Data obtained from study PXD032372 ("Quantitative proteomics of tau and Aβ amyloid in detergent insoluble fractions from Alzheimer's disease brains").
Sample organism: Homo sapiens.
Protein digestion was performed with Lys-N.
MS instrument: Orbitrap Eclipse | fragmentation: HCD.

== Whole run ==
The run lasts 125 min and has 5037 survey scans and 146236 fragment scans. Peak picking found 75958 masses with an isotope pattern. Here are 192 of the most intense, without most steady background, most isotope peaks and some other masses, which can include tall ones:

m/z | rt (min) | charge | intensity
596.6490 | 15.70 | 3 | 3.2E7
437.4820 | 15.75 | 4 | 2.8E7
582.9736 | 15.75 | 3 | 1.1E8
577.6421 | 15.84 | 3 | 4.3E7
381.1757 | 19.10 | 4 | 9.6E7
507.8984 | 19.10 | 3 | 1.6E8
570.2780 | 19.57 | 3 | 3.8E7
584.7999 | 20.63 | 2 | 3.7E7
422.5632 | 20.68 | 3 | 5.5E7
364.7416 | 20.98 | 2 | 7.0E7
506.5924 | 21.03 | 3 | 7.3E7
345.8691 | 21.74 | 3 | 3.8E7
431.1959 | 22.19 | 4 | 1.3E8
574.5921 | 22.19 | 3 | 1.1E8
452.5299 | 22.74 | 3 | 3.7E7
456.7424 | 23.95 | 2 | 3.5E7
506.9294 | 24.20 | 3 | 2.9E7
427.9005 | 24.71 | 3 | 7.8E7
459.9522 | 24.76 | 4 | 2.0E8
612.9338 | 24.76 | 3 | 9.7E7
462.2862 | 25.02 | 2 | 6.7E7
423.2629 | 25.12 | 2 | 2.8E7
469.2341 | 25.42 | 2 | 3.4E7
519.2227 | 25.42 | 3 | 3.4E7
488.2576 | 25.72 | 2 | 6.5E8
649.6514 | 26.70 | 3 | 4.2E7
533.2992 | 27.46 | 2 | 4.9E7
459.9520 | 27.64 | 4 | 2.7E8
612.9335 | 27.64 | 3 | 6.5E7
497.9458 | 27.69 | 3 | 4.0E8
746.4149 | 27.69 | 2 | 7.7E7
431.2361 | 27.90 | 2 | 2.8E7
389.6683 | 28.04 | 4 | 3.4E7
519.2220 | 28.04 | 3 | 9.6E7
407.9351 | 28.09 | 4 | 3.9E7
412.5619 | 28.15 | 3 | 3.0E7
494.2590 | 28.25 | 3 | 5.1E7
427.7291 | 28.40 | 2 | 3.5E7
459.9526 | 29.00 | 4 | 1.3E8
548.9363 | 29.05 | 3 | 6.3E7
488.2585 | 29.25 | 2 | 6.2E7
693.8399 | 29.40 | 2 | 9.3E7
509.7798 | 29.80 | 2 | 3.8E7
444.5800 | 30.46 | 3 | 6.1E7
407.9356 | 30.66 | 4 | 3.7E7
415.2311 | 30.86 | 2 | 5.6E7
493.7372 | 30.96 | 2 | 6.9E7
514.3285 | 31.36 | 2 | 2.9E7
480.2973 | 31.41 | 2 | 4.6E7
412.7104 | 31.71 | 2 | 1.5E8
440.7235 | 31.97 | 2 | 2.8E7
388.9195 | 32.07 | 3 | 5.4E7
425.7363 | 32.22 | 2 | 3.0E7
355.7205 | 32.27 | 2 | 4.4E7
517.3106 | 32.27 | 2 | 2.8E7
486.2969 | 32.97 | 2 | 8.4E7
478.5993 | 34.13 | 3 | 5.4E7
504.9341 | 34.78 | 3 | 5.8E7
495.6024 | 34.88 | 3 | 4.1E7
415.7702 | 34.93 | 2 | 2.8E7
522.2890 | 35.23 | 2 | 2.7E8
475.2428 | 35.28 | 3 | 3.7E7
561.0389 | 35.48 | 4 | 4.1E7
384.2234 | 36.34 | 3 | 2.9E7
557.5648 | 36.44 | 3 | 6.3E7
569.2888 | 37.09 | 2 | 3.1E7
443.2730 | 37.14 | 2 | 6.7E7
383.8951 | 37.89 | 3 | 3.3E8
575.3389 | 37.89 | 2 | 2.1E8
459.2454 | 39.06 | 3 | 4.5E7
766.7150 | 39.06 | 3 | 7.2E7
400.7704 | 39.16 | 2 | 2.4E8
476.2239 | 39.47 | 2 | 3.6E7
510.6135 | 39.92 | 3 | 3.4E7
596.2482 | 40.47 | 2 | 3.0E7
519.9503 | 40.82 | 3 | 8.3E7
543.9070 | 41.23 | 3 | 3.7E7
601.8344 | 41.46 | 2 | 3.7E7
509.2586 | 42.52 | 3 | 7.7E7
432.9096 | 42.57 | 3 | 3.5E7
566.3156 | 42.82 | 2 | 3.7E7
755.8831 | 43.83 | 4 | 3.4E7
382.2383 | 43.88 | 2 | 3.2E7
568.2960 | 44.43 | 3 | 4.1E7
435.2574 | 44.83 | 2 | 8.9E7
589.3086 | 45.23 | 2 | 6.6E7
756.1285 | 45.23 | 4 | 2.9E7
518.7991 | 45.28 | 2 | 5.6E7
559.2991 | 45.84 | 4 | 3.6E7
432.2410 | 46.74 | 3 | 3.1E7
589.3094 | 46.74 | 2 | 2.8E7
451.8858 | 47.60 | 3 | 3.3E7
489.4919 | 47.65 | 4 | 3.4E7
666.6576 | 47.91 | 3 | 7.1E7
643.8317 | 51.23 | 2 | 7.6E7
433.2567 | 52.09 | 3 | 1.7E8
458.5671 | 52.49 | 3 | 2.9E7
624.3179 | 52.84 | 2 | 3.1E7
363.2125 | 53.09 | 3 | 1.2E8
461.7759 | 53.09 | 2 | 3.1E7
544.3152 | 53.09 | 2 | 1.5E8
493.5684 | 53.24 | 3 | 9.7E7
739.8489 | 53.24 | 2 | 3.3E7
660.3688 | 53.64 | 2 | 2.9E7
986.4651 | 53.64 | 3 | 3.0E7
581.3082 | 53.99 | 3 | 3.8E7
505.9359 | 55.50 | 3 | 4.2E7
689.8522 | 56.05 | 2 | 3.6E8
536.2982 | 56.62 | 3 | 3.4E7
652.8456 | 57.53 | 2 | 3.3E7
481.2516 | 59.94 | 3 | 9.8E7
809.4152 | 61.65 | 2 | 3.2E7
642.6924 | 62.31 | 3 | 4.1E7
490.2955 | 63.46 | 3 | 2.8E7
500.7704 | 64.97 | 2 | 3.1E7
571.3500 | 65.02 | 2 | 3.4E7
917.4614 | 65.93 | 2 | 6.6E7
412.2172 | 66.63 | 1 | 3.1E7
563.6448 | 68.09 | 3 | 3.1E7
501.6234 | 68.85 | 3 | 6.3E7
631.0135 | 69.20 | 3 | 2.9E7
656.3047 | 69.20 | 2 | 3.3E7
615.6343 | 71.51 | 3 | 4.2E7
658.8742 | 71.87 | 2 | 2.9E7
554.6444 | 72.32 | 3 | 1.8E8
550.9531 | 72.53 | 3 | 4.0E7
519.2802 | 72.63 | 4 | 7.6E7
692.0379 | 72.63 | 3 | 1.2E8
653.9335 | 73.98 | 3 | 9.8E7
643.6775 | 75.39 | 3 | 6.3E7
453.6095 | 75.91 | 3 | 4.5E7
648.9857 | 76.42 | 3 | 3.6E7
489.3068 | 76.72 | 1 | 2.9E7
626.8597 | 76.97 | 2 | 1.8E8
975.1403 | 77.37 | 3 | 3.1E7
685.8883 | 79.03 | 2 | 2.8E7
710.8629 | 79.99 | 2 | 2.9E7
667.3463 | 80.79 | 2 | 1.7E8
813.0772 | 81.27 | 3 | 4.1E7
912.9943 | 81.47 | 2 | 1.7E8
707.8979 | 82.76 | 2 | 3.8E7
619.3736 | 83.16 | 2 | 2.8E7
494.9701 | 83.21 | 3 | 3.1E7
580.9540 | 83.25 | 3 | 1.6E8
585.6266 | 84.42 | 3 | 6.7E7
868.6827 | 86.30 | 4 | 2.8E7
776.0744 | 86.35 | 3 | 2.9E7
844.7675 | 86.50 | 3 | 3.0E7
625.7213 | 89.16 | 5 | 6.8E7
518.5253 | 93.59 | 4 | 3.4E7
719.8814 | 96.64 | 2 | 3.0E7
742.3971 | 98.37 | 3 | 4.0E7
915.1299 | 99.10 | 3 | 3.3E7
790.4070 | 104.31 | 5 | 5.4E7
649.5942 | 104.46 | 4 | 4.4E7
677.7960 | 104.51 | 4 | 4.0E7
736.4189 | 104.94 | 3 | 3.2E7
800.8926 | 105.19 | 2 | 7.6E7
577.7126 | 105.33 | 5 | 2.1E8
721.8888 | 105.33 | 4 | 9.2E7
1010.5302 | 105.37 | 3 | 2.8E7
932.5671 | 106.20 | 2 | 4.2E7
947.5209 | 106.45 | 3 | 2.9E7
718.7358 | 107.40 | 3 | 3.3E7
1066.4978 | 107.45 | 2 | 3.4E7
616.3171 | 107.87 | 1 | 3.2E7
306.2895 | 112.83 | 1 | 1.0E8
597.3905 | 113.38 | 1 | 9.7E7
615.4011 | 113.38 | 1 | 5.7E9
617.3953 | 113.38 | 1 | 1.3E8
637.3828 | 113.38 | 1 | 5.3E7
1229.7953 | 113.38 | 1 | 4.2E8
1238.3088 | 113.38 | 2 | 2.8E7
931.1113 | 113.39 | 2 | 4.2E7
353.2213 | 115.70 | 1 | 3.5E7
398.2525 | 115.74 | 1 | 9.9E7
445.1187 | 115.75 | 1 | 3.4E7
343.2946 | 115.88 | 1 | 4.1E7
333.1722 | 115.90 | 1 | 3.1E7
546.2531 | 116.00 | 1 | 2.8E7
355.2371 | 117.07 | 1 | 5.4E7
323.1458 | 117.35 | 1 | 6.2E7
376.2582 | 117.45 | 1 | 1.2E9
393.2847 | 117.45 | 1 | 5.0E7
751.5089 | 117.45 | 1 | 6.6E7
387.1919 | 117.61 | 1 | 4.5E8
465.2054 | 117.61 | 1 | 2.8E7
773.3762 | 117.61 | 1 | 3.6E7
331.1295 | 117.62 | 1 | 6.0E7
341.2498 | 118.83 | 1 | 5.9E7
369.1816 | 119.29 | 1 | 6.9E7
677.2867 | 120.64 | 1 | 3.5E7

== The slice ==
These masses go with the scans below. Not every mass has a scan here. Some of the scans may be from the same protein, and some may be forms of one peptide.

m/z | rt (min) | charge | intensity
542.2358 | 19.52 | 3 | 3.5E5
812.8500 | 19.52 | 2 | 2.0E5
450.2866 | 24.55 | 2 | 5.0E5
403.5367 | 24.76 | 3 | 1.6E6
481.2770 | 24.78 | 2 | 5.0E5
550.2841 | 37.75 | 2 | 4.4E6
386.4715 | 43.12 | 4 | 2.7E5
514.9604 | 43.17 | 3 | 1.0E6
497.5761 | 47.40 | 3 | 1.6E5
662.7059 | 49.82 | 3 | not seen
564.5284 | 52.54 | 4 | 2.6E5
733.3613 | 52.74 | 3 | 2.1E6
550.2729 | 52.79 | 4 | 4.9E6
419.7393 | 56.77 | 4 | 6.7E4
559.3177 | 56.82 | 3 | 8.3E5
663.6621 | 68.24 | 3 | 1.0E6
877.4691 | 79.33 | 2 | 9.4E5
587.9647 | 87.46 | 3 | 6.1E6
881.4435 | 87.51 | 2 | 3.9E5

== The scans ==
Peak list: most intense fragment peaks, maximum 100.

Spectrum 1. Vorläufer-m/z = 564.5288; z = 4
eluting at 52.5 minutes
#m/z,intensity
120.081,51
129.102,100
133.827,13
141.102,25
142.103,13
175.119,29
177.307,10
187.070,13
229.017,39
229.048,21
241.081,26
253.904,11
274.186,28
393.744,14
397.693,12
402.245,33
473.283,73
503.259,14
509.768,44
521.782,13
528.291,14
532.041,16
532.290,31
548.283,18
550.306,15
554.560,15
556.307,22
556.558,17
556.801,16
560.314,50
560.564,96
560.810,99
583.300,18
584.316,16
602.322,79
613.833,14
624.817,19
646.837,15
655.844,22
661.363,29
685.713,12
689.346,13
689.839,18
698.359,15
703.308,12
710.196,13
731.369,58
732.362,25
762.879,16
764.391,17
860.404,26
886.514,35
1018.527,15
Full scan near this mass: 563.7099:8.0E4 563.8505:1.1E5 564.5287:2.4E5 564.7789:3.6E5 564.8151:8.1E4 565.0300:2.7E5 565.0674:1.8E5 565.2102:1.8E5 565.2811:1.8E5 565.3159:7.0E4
What each peak is:
120.081 → immonium F
175.119 → y1
274.186 → y2
402.245 → y3
473.283 → y4
509.768 → b8 2+
548.283 → b4
583.300 → b9 2+
584.316 → y5-H2O
602.322 → y5
624.817 → b10-H2O 2+
661.363 → b5
689.346 → b11-H2O 2+
689.839 → b11-NH3 2+
698.359 → b11 2+
731.369 → y6
762.879 → b12 2+
860.404 → y7
1018.527 → b8
Peptide: [+57.0215]-KTFNIKNDFTEEEEAQVR
Match confidence: very low
Alternative assignments: K[+57.0215]TFNIKNDFTEEEEAQVR, very low

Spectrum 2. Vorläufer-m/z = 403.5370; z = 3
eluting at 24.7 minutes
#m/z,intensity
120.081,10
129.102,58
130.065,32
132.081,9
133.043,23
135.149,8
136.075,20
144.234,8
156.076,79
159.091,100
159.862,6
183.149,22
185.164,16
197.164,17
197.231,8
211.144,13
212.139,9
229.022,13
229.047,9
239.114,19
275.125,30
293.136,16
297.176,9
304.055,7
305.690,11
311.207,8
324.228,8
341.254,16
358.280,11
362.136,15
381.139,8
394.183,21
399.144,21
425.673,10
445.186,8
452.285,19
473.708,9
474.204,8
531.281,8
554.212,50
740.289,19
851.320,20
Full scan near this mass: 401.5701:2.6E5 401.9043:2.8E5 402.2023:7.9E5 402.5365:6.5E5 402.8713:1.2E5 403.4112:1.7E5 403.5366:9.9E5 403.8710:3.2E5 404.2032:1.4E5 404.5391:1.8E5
What each peak is:
133.043 → immonium C(cam)
156.076 → y1
159.091 → immonium W
211.144 → b2-NH3
239.114 → internal TH
275.125 → y2-H2O
293.136 → y2
324.228 → b3-NH3
341.254 → b3
394.183 → y3
399.144 → internal C[+57.0215]TH
425.673 → y6-H2O 2+
452.285 → b4-NH3
554.212 → y4
740.289 → y5
851.320 → y6-NH3
Peptide: KVIQWC[+57.0215]THH
Match confidence: very high
Alternative assignments: nothing close

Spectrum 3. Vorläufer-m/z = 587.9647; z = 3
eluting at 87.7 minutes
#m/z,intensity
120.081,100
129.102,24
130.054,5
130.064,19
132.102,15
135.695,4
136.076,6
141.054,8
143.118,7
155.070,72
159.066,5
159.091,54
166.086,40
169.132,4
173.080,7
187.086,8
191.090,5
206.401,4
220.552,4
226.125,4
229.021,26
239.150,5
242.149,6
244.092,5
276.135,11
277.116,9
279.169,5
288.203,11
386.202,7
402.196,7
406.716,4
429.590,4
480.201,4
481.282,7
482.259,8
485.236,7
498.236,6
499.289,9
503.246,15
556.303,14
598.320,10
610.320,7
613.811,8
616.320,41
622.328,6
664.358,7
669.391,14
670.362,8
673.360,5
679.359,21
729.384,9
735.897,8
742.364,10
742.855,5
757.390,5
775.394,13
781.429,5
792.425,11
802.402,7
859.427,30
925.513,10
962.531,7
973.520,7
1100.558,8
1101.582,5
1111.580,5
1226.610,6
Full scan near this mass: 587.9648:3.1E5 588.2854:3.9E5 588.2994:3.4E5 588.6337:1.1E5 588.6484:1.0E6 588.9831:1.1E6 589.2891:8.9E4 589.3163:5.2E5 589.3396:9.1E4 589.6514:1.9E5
What each peak is:
120.081 → immonium F
132.102 → y1
159.091 → immonium W
279.169 → y2
498.236 → internal PVWD
556.303 → b9 2+
613.811 → b10 2+
729.384 → b6
742.364 → b12 2+
925.513 → b8
1111.580 → b9
1226.610 → b10
Peptide: KRTDDIPVWDQEFL
Match confidence: high
Alternative assignments: nothing close
Further peaks fit a co-eluting peptide: KSADTLWGIQKELQF, charge 3, m/z 588.65; its peaks: y1 166.086, b4 402.196, b5 503.246, y6 792.425, b8 859.427, y8 962.531

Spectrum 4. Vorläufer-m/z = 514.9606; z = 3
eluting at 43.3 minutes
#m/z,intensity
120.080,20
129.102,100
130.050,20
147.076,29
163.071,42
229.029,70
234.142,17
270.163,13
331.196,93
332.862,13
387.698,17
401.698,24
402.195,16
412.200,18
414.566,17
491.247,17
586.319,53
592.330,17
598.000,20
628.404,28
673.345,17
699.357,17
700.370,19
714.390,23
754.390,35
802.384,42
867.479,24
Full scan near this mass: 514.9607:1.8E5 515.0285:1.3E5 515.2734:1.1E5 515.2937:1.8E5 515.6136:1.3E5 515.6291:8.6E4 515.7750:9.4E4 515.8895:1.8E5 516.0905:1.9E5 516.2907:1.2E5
What each peak is:
129.102 → y1-H2O
234.142 → y2
331.196 → y3
401.698 → b6 2+
628.404 → y6
673.345 → b5
802.384 → b6
Peptide: KRVC[+57.0215]EEIAIIPSK
Match confidence: high
Alternative assignments: nothing close

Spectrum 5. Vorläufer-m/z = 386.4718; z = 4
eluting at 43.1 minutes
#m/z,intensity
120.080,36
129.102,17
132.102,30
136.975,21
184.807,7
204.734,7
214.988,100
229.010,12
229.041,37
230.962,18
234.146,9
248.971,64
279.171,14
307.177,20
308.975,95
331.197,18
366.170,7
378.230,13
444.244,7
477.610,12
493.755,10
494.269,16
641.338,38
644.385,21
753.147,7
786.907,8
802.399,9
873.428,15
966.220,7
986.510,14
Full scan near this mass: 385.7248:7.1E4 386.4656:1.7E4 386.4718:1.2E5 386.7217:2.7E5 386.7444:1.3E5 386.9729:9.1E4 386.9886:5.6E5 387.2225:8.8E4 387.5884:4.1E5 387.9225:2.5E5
Same neutral mass as scan 4, at another charge and at about the same time. Shared peaks include that scan's b6, y2 and y3.
What each peak is:
129.102 → y1-H2O
234.146 → y2
331.197 → y3
493.755 → b8 2+
802.399 → b6
986.510 → b8
Peptide: KRVC[+57.0215]EEIAIIPSK
Match confidence: high
Alternative assignments: nothing close

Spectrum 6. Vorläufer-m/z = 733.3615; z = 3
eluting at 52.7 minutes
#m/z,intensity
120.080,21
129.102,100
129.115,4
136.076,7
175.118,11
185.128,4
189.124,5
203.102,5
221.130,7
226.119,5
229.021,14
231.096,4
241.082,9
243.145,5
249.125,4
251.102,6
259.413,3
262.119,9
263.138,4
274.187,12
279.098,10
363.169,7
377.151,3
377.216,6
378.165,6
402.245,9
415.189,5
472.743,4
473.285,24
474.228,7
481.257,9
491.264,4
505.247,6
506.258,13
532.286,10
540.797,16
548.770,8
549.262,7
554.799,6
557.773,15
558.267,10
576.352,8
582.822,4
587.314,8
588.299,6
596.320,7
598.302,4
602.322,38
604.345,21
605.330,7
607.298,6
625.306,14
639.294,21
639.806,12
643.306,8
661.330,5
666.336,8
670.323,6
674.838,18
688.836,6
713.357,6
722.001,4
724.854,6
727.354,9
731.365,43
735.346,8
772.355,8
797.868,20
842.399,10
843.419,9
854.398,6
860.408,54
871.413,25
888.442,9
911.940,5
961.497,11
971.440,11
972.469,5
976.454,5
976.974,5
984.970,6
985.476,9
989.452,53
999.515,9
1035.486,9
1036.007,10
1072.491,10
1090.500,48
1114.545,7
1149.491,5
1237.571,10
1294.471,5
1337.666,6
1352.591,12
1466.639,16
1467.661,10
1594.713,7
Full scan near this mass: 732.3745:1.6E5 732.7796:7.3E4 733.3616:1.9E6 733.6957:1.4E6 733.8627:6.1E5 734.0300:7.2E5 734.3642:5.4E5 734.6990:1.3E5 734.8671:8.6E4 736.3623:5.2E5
What each peak is:
120.080 → immonium F
129.115 → immonium R
175.118 → y1
203.102 → internal TE-CO
221.130 → internal TF-CO
231.096 → internal TE
243.145 → internal KN
249.125 → internal TF
262.119 → internal FN
274.187 → y2
377.216 → b3
378.165 → internal FTE
402.245 → y3
472.743 → b8-NH3 2+
473.285 → y4
474.228 → b4-NH3
481.257 → b8 2+
491.264 → b4
554.799 → b9 2+
576.352 → a5
587.314 → b5-NH3
602.322 → y5
604.345 → b5
661.330 → b11-NH3 2+
713.357 → y6-H2O
727.354 → precursor-H2O 3+
731.365 → y6
797.868 → y13 2+
842.399 → y7-H2O
854.398 → y14 2+
860.408 → y7
961.497 → b8
971.440 → y8-H2O
976.454 → y16-NH3 2+
984.970 → y16 2+
985.476 → y16 2+ isotope
989.452 → y8
1035.486 → y17 2+
1072.491 → y9-H2O
1090.500 → y9
1237.571 → y10
1352.591 → y11
1466.639 → y12
1594.713 → y13
Peptide: KTFNIKNDFTEEEEAQVR
Match confidence: very high
Alternative assignments: nothing close

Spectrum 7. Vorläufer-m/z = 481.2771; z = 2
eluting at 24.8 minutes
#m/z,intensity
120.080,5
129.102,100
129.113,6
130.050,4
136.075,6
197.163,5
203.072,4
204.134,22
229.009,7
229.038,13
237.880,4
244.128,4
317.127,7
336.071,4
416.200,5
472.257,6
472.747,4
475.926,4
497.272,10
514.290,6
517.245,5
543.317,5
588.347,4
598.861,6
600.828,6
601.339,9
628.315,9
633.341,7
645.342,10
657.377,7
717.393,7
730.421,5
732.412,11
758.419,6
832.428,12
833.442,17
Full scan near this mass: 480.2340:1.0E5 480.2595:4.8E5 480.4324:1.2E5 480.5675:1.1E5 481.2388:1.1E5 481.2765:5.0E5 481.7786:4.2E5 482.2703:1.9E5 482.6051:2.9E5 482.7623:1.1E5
What each peak is:
204.134 → y2
317.127 → internal ANM
497.272 → b5-NH3
514.290 → b5
628.315 → b6-NH3
633.341 → y6
645.342 → b6
730.421 → a7
732.412 → y7
758.419 → b7
833.442 → y8
Peptide: KTVANMIKG
Match confidence: very high
Alternative assignments: nothing close

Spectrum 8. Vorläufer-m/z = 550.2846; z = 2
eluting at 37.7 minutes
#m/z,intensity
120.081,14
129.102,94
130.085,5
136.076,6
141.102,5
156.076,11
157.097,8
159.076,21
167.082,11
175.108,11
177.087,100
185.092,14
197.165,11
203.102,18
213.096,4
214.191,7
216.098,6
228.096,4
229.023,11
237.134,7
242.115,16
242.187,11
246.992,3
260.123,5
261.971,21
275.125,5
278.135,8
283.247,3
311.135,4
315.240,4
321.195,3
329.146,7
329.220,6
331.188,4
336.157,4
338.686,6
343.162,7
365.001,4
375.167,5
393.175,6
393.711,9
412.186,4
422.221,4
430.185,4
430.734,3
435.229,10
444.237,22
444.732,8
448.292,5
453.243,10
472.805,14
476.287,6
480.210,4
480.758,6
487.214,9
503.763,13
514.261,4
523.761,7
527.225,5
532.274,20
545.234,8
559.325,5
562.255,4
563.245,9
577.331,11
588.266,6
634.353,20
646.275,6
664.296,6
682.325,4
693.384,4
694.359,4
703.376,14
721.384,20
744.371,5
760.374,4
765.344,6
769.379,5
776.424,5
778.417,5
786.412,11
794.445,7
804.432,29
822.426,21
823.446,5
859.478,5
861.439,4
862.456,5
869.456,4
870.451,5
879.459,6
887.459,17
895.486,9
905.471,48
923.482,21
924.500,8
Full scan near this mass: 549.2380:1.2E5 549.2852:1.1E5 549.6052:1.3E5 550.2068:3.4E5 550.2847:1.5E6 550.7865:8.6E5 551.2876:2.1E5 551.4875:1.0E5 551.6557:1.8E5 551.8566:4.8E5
What each peak is:
120.081 → immonium F
159.076 → y2-H2O
177.087 → y2
214.191 → a2
242.187 → b2
260.123 → y3-H2O
278.135 → y3
329.220 → b3
336.157 → internal SFT
393.175 → internal SFTG
448.292 → a4
453.243 → b9-H2O 2+
476.287 → b4
503.763 → b10-H2O 2+
559.325 → b5-H2O
577.331 → b5
634.353 → b6
703.376 → b7-H2O
721.384 → b7
794.445 → a8
804.432 → b8-H2O
822.426 → b8
895.486 → a9
905.471 → b9-H2O
923.482 → b9
Peptide: KISFTGSTTTG
Match confidence: very high
Alternative assignments: nothing close

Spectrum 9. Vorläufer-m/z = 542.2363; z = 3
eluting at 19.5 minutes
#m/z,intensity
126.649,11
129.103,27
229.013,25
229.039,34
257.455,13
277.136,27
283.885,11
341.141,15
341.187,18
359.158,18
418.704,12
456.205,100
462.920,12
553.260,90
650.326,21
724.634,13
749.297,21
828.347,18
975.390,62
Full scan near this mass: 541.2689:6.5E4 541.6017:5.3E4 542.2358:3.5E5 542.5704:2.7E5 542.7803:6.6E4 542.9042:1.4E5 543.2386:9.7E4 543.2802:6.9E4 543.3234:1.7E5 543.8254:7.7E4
What each peak is:
277.136 → b5 2+
341.141 → b3-H2O
359.158 → b3
456.205 → b4
553.260 → b5
650.326 → b6
749.297 → y6
975.390 → y8
Peptide: KDDPPPPEDDENKE
Match confidence: high
Alternative assignments: nothing close

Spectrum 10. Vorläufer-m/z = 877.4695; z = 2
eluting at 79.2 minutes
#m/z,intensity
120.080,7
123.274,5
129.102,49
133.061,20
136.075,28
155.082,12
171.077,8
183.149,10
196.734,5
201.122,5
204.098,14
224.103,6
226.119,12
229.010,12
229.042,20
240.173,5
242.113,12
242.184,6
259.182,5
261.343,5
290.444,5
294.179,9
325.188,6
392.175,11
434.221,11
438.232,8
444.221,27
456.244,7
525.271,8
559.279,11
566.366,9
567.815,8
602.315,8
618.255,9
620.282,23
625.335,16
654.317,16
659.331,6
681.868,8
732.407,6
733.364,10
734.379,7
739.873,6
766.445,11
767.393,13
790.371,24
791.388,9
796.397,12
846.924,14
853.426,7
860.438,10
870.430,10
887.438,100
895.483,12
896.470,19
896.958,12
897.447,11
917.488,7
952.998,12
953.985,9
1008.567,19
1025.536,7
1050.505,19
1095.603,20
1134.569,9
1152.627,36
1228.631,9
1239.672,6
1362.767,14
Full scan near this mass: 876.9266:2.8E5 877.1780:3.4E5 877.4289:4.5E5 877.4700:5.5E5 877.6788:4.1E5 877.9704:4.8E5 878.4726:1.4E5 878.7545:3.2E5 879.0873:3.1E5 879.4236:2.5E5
What each peak is:
133.061 → y1
204.098 → y2
224.103 → internal SGP-H2O
242.113 → internal SGP
242.184 → b2
325.188 → internal PQV
392.175 → y4
566.366 → b5
567.815 → b11-H2O 2+
602.315 → y6
625.335 → b12 2+
659.331 → y7
732.407 → b14 2+
766.445 → b7
895.483 → b8
1008.567 → b9
1095.603 → b10
1152.627 → b11
1362.767 → b13
Peptide: KLPQVAEEISGPLTSAN
Match confidence: very high
Alternative assignments: nothing close
Further peaks fit a co-eluting peptide: KC[+57.0215]DVDIRKDLYANTVLSGGTTM[+15.9949]YPGIADRMQ, charge 4, m/z 876.93; its peaks: b5 618.255, y5 620.282, y6 733.364, b7 887.438, y9 1050.505

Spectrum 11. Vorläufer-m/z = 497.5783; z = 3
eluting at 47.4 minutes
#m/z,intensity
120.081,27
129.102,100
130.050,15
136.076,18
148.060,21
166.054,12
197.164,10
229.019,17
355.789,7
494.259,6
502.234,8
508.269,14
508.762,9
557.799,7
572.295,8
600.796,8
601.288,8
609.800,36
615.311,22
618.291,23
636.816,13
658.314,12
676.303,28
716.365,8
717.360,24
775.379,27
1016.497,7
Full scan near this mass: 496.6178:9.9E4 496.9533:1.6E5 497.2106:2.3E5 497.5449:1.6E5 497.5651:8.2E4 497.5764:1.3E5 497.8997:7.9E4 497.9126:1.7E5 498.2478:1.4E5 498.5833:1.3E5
What each peak is:
130.050 → y1-H2O
148.060 → y1
508.269 → b8 2+
572.295 → b9 2+
636.816 → b10 2+
Peptide: KEEIERMVQEAE
Match confidence: moderate
Alternative assignments: KC[+57.0215]GEAIRSLQEAE, very low

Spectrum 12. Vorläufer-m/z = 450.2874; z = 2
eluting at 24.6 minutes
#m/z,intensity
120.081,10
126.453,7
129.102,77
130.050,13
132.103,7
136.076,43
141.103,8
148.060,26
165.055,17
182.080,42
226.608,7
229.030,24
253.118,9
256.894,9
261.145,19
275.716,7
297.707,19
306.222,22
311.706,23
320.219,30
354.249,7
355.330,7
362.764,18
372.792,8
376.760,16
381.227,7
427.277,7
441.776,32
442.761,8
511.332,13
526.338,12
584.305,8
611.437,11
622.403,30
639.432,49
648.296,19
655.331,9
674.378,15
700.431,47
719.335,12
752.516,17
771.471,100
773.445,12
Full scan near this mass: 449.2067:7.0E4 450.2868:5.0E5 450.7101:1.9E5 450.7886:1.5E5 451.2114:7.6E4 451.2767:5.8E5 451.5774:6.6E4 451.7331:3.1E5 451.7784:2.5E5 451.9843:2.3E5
What each peak is:
130.050 → y1-H2O
148.060 → y1
261.145 → y2
311.706 → b6-NH3 2+
320.219 → b6 2+
376.760 → b7 2+
427.277 → b4
441.776 → precursor-NH3 2+
611.437 → a6
622.403 → b6-NH3
639.432 → b6
700.431 → y6
752.516 → b7
771.471 → y7
Peptide: KAARVIIE
Match confidence: high
Alternative assignments: nothing close

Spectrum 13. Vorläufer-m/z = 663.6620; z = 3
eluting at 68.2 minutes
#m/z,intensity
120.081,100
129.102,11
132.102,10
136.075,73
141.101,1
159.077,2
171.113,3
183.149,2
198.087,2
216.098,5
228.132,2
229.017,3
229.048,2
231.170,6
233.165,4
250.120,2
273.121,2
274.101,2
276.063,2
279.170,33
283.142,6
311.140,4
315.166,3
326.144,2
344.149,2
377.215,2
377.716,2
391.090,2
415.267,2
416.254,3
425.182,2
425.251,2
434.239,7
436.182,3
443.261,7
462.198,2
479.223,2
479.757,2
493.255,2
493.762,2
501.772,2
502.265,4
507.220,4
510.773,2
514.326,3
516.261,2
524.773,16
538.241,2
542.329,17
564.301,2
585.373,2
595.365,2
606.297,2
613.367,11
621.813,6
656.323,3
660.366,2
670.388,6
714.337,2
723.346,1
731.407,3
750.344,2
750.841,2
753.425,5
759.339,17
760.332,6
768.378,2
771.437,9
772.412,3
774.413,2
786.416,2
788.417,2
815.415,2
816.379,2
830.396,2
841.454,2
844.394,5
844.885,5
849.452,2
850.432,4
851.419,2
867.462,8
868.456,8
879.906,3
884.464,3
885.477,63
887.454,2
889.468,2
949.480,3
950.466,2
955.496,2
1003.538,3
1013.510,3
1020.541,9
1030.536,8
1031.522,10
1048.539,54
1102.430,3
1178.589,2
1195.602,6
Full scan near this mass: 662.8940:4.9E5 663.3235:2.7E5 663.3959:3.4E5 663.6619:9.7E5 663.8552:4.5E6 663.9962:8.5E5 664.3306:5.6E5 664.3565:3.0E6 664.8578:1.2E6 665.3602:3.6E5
What each peak is:
132.102 → y1
136.075 → immonium Y
231.170 → y2
416.254 → b4
564.301 → b11 2+
621.813 → b12 2+
750.344 → b14-H2O 2+
750.841 → b14-H2O 2+ isotope
759.339 → b14 2+
844.394 → b16 2+
879.906 → b17 2+
884.464 → b8
955.496 → b9
Peptide: KSTVPHAYATADC[+57.0215]DLGAVL
Match confidence: very high
Alternative assignments: nothing close
Further peaks fit a co-eluting peptide: KSQVVAGTNYFI, charge 2, m/z 663.86; its peaks: y2 279.170, b4 443.261, b5 542.329, b6 613.367, b7 670.388, b8 771.437, b9 885.477, b10 1048.539

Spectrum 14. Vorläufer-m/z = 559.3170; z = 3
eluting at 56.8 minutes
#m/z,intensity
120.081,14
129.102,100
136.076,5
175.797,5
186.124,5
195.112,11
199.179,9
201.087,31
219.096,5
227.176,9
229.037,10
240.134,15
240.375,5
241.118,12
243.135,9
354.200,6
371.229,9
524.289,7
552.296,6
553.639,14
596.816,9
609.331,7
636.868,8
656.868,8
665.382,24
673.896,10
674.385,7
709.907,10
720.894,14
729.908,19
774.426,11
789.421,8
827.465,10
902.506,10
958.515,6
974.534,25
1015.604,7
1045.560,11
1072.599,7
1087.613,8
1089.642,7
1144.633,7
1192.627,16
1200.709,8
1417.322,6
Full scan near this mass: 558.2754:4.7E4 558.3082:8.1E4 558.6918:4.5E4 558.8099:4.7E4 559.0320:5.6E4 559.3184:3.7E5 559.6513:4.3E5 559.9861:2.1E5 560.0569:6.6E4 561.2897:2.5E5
What each peak is:
120.081 → immonium F
201.087 → y2-H2O
219.096 → y2
240.134 → b2-H2O
241.118 → b2-NH3
354.200 → b3-NH3
371.229 → b3
553.639 → precursor-NH3 3+
596.816 → y11 2+
636.868 → b11 2+
656.868 → b12-NH3 2+
665.382 → b12 2+
709.907 → y13 2+
774.426 → y14 2+
958.515 → y9
1045.560 → y10
1192.627 → y11
Peptide: KELIFSARVLDGKEA
Match confidence: very high
Alternative assignments: nothing close

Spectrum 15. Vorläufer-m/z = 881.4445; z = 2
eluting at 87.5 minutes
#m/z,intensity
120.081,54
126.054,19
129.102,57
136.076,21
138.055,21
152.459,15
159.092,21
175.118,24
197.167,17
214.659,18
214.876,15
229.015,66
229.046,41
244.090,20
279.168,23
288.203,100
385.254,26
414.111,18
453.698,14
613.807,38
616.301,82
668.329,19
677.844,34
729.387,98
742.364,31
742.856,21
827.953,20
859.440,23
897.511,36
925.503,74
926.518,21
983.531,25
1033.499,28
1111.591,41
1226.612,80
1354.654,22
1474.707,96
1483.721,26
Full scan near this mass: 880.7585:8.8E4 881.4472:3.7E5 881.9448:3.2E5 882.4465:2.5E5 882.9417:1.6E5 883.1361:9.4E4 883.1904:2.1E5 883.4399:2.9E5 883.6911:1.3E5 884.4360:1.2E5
The same neutral mass as scan 3, at another charge and at about the same time. Shared peaks include that scan's b6, b8, b9, b10, b10 2+, b12 2+ and y2.
What each peak is:
120.081 → immonium F
159.092 → immonium W
244.090 → internal DQ
279.168 → y2
613.807 → b10 2+
616.301 → b5
677.844 → b11 2+
729.387 → b6
742.364 → b12 2+
897.511 → a8
925.503 → b8
1033.499 → y8
1111.591 → b9
1226.612 → b10
1354.654 → b11
1483.721 → b12
Peptide: KRTDDIPVWDQEFL
Match confidence: very high
Alternative assignments: nothing close

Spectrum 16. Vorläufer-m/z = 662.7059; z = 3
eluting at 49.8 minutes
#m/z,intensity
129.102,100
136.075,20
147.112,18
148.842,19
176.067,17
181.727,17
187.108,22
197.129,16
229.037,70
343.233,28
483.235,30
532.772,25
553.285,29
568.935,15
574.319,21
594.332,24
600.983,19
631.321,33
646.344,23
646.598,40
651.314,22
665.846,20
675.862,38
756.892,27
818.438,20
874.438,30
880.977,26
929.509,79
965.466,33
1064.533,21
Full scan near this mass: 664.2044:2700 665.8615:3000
What each peak is:
129.102 → y1-H2O
147.112 → y1
343.233 → y3
553.285 → b10 2+
665.846 → b12 2+
756.892 → b14-H2O 2+
880.977 → y16 2+
929.509 → y17 2+
Peptide: KPSEPRPSPEPQISIPVK
Match confidence: high
Alternative assignments: nothing close

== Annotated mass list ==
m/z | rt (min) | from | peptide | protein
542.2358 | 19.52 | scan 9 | KDDPPPPEDDENKE | SKP1
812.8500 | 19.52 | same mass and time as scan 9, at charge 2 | KDDPPPPEDDENKE | SKP1
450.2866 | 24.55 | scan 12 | KAARVIIE | RPS17
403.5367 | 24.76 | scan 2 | KVIQWC[+57.0215]THH | SKP1
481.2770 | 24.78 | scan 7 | KTVANMIKG | SKP1
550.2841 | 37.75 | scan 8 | KISFTGSTTTG | ALDH5A1
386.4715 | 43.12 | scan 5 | KRVC[+57.0215]EEIAIIPSK | RPS17
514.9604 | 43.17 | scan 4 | KRVC[+57.0215]EEIAIIPSK | RPS17
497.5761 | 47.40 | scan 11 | KEEIERMVQEAE (uncertain) | -
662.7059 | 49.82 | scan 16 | KPSEPRPSPEPQISIPVK | PDHX
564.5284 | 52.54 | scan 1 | [+57.0215]-KTFNIKNDFTEEEEAQVR (only a guess) | SKP1, if the peptide is right
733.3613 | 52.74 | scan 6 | KTFNIKNDFTEEEEAQVR | SKP1
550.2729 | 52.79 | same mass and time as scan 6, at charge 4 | KTFNIKNDFTEEEEAQVR | SKP1
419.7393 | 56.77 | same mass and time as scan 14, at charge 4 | KELIFSARVLDGKEA | AUH
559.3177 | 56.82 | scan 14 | KELIFSARVLDGKEA | AUH
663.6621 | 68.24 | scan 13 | KSTVPHAYATADC[+57.0215]DLGAVL | PDHX
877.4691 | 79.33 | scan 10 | KLPQVAEEISGPLTSAN | FLOT1
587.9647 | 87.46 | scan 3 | KRTDDIPVWDQEFL | SKP1
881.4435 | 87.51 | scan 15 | KRTDDIPVWDQEFL | SKP1

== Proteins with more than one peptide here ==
- Scans 2, 3, 6, 7, 9 and 15: 5 peptides of S-phase kinase-associated protein 1 (SKP1, P63208). These scans cover residues 57-93, 121-129 and 137-154 of its 163 residues. Scan 1 may belong here too.
- Scans 4, 5 and 12: 2 peptides of Small ribosomal subunit protein eS17 (RPS17, P08708). These scans cover residues 11-18 and 32-44 of its 135 residues.
- Scans 13 and 16: 2 peptides of Pyruvate dehydrogenase protein X component, mitochondrial (PDHX, O00330). These scans cover residues 155-172 and 295-313 of its 501 residues.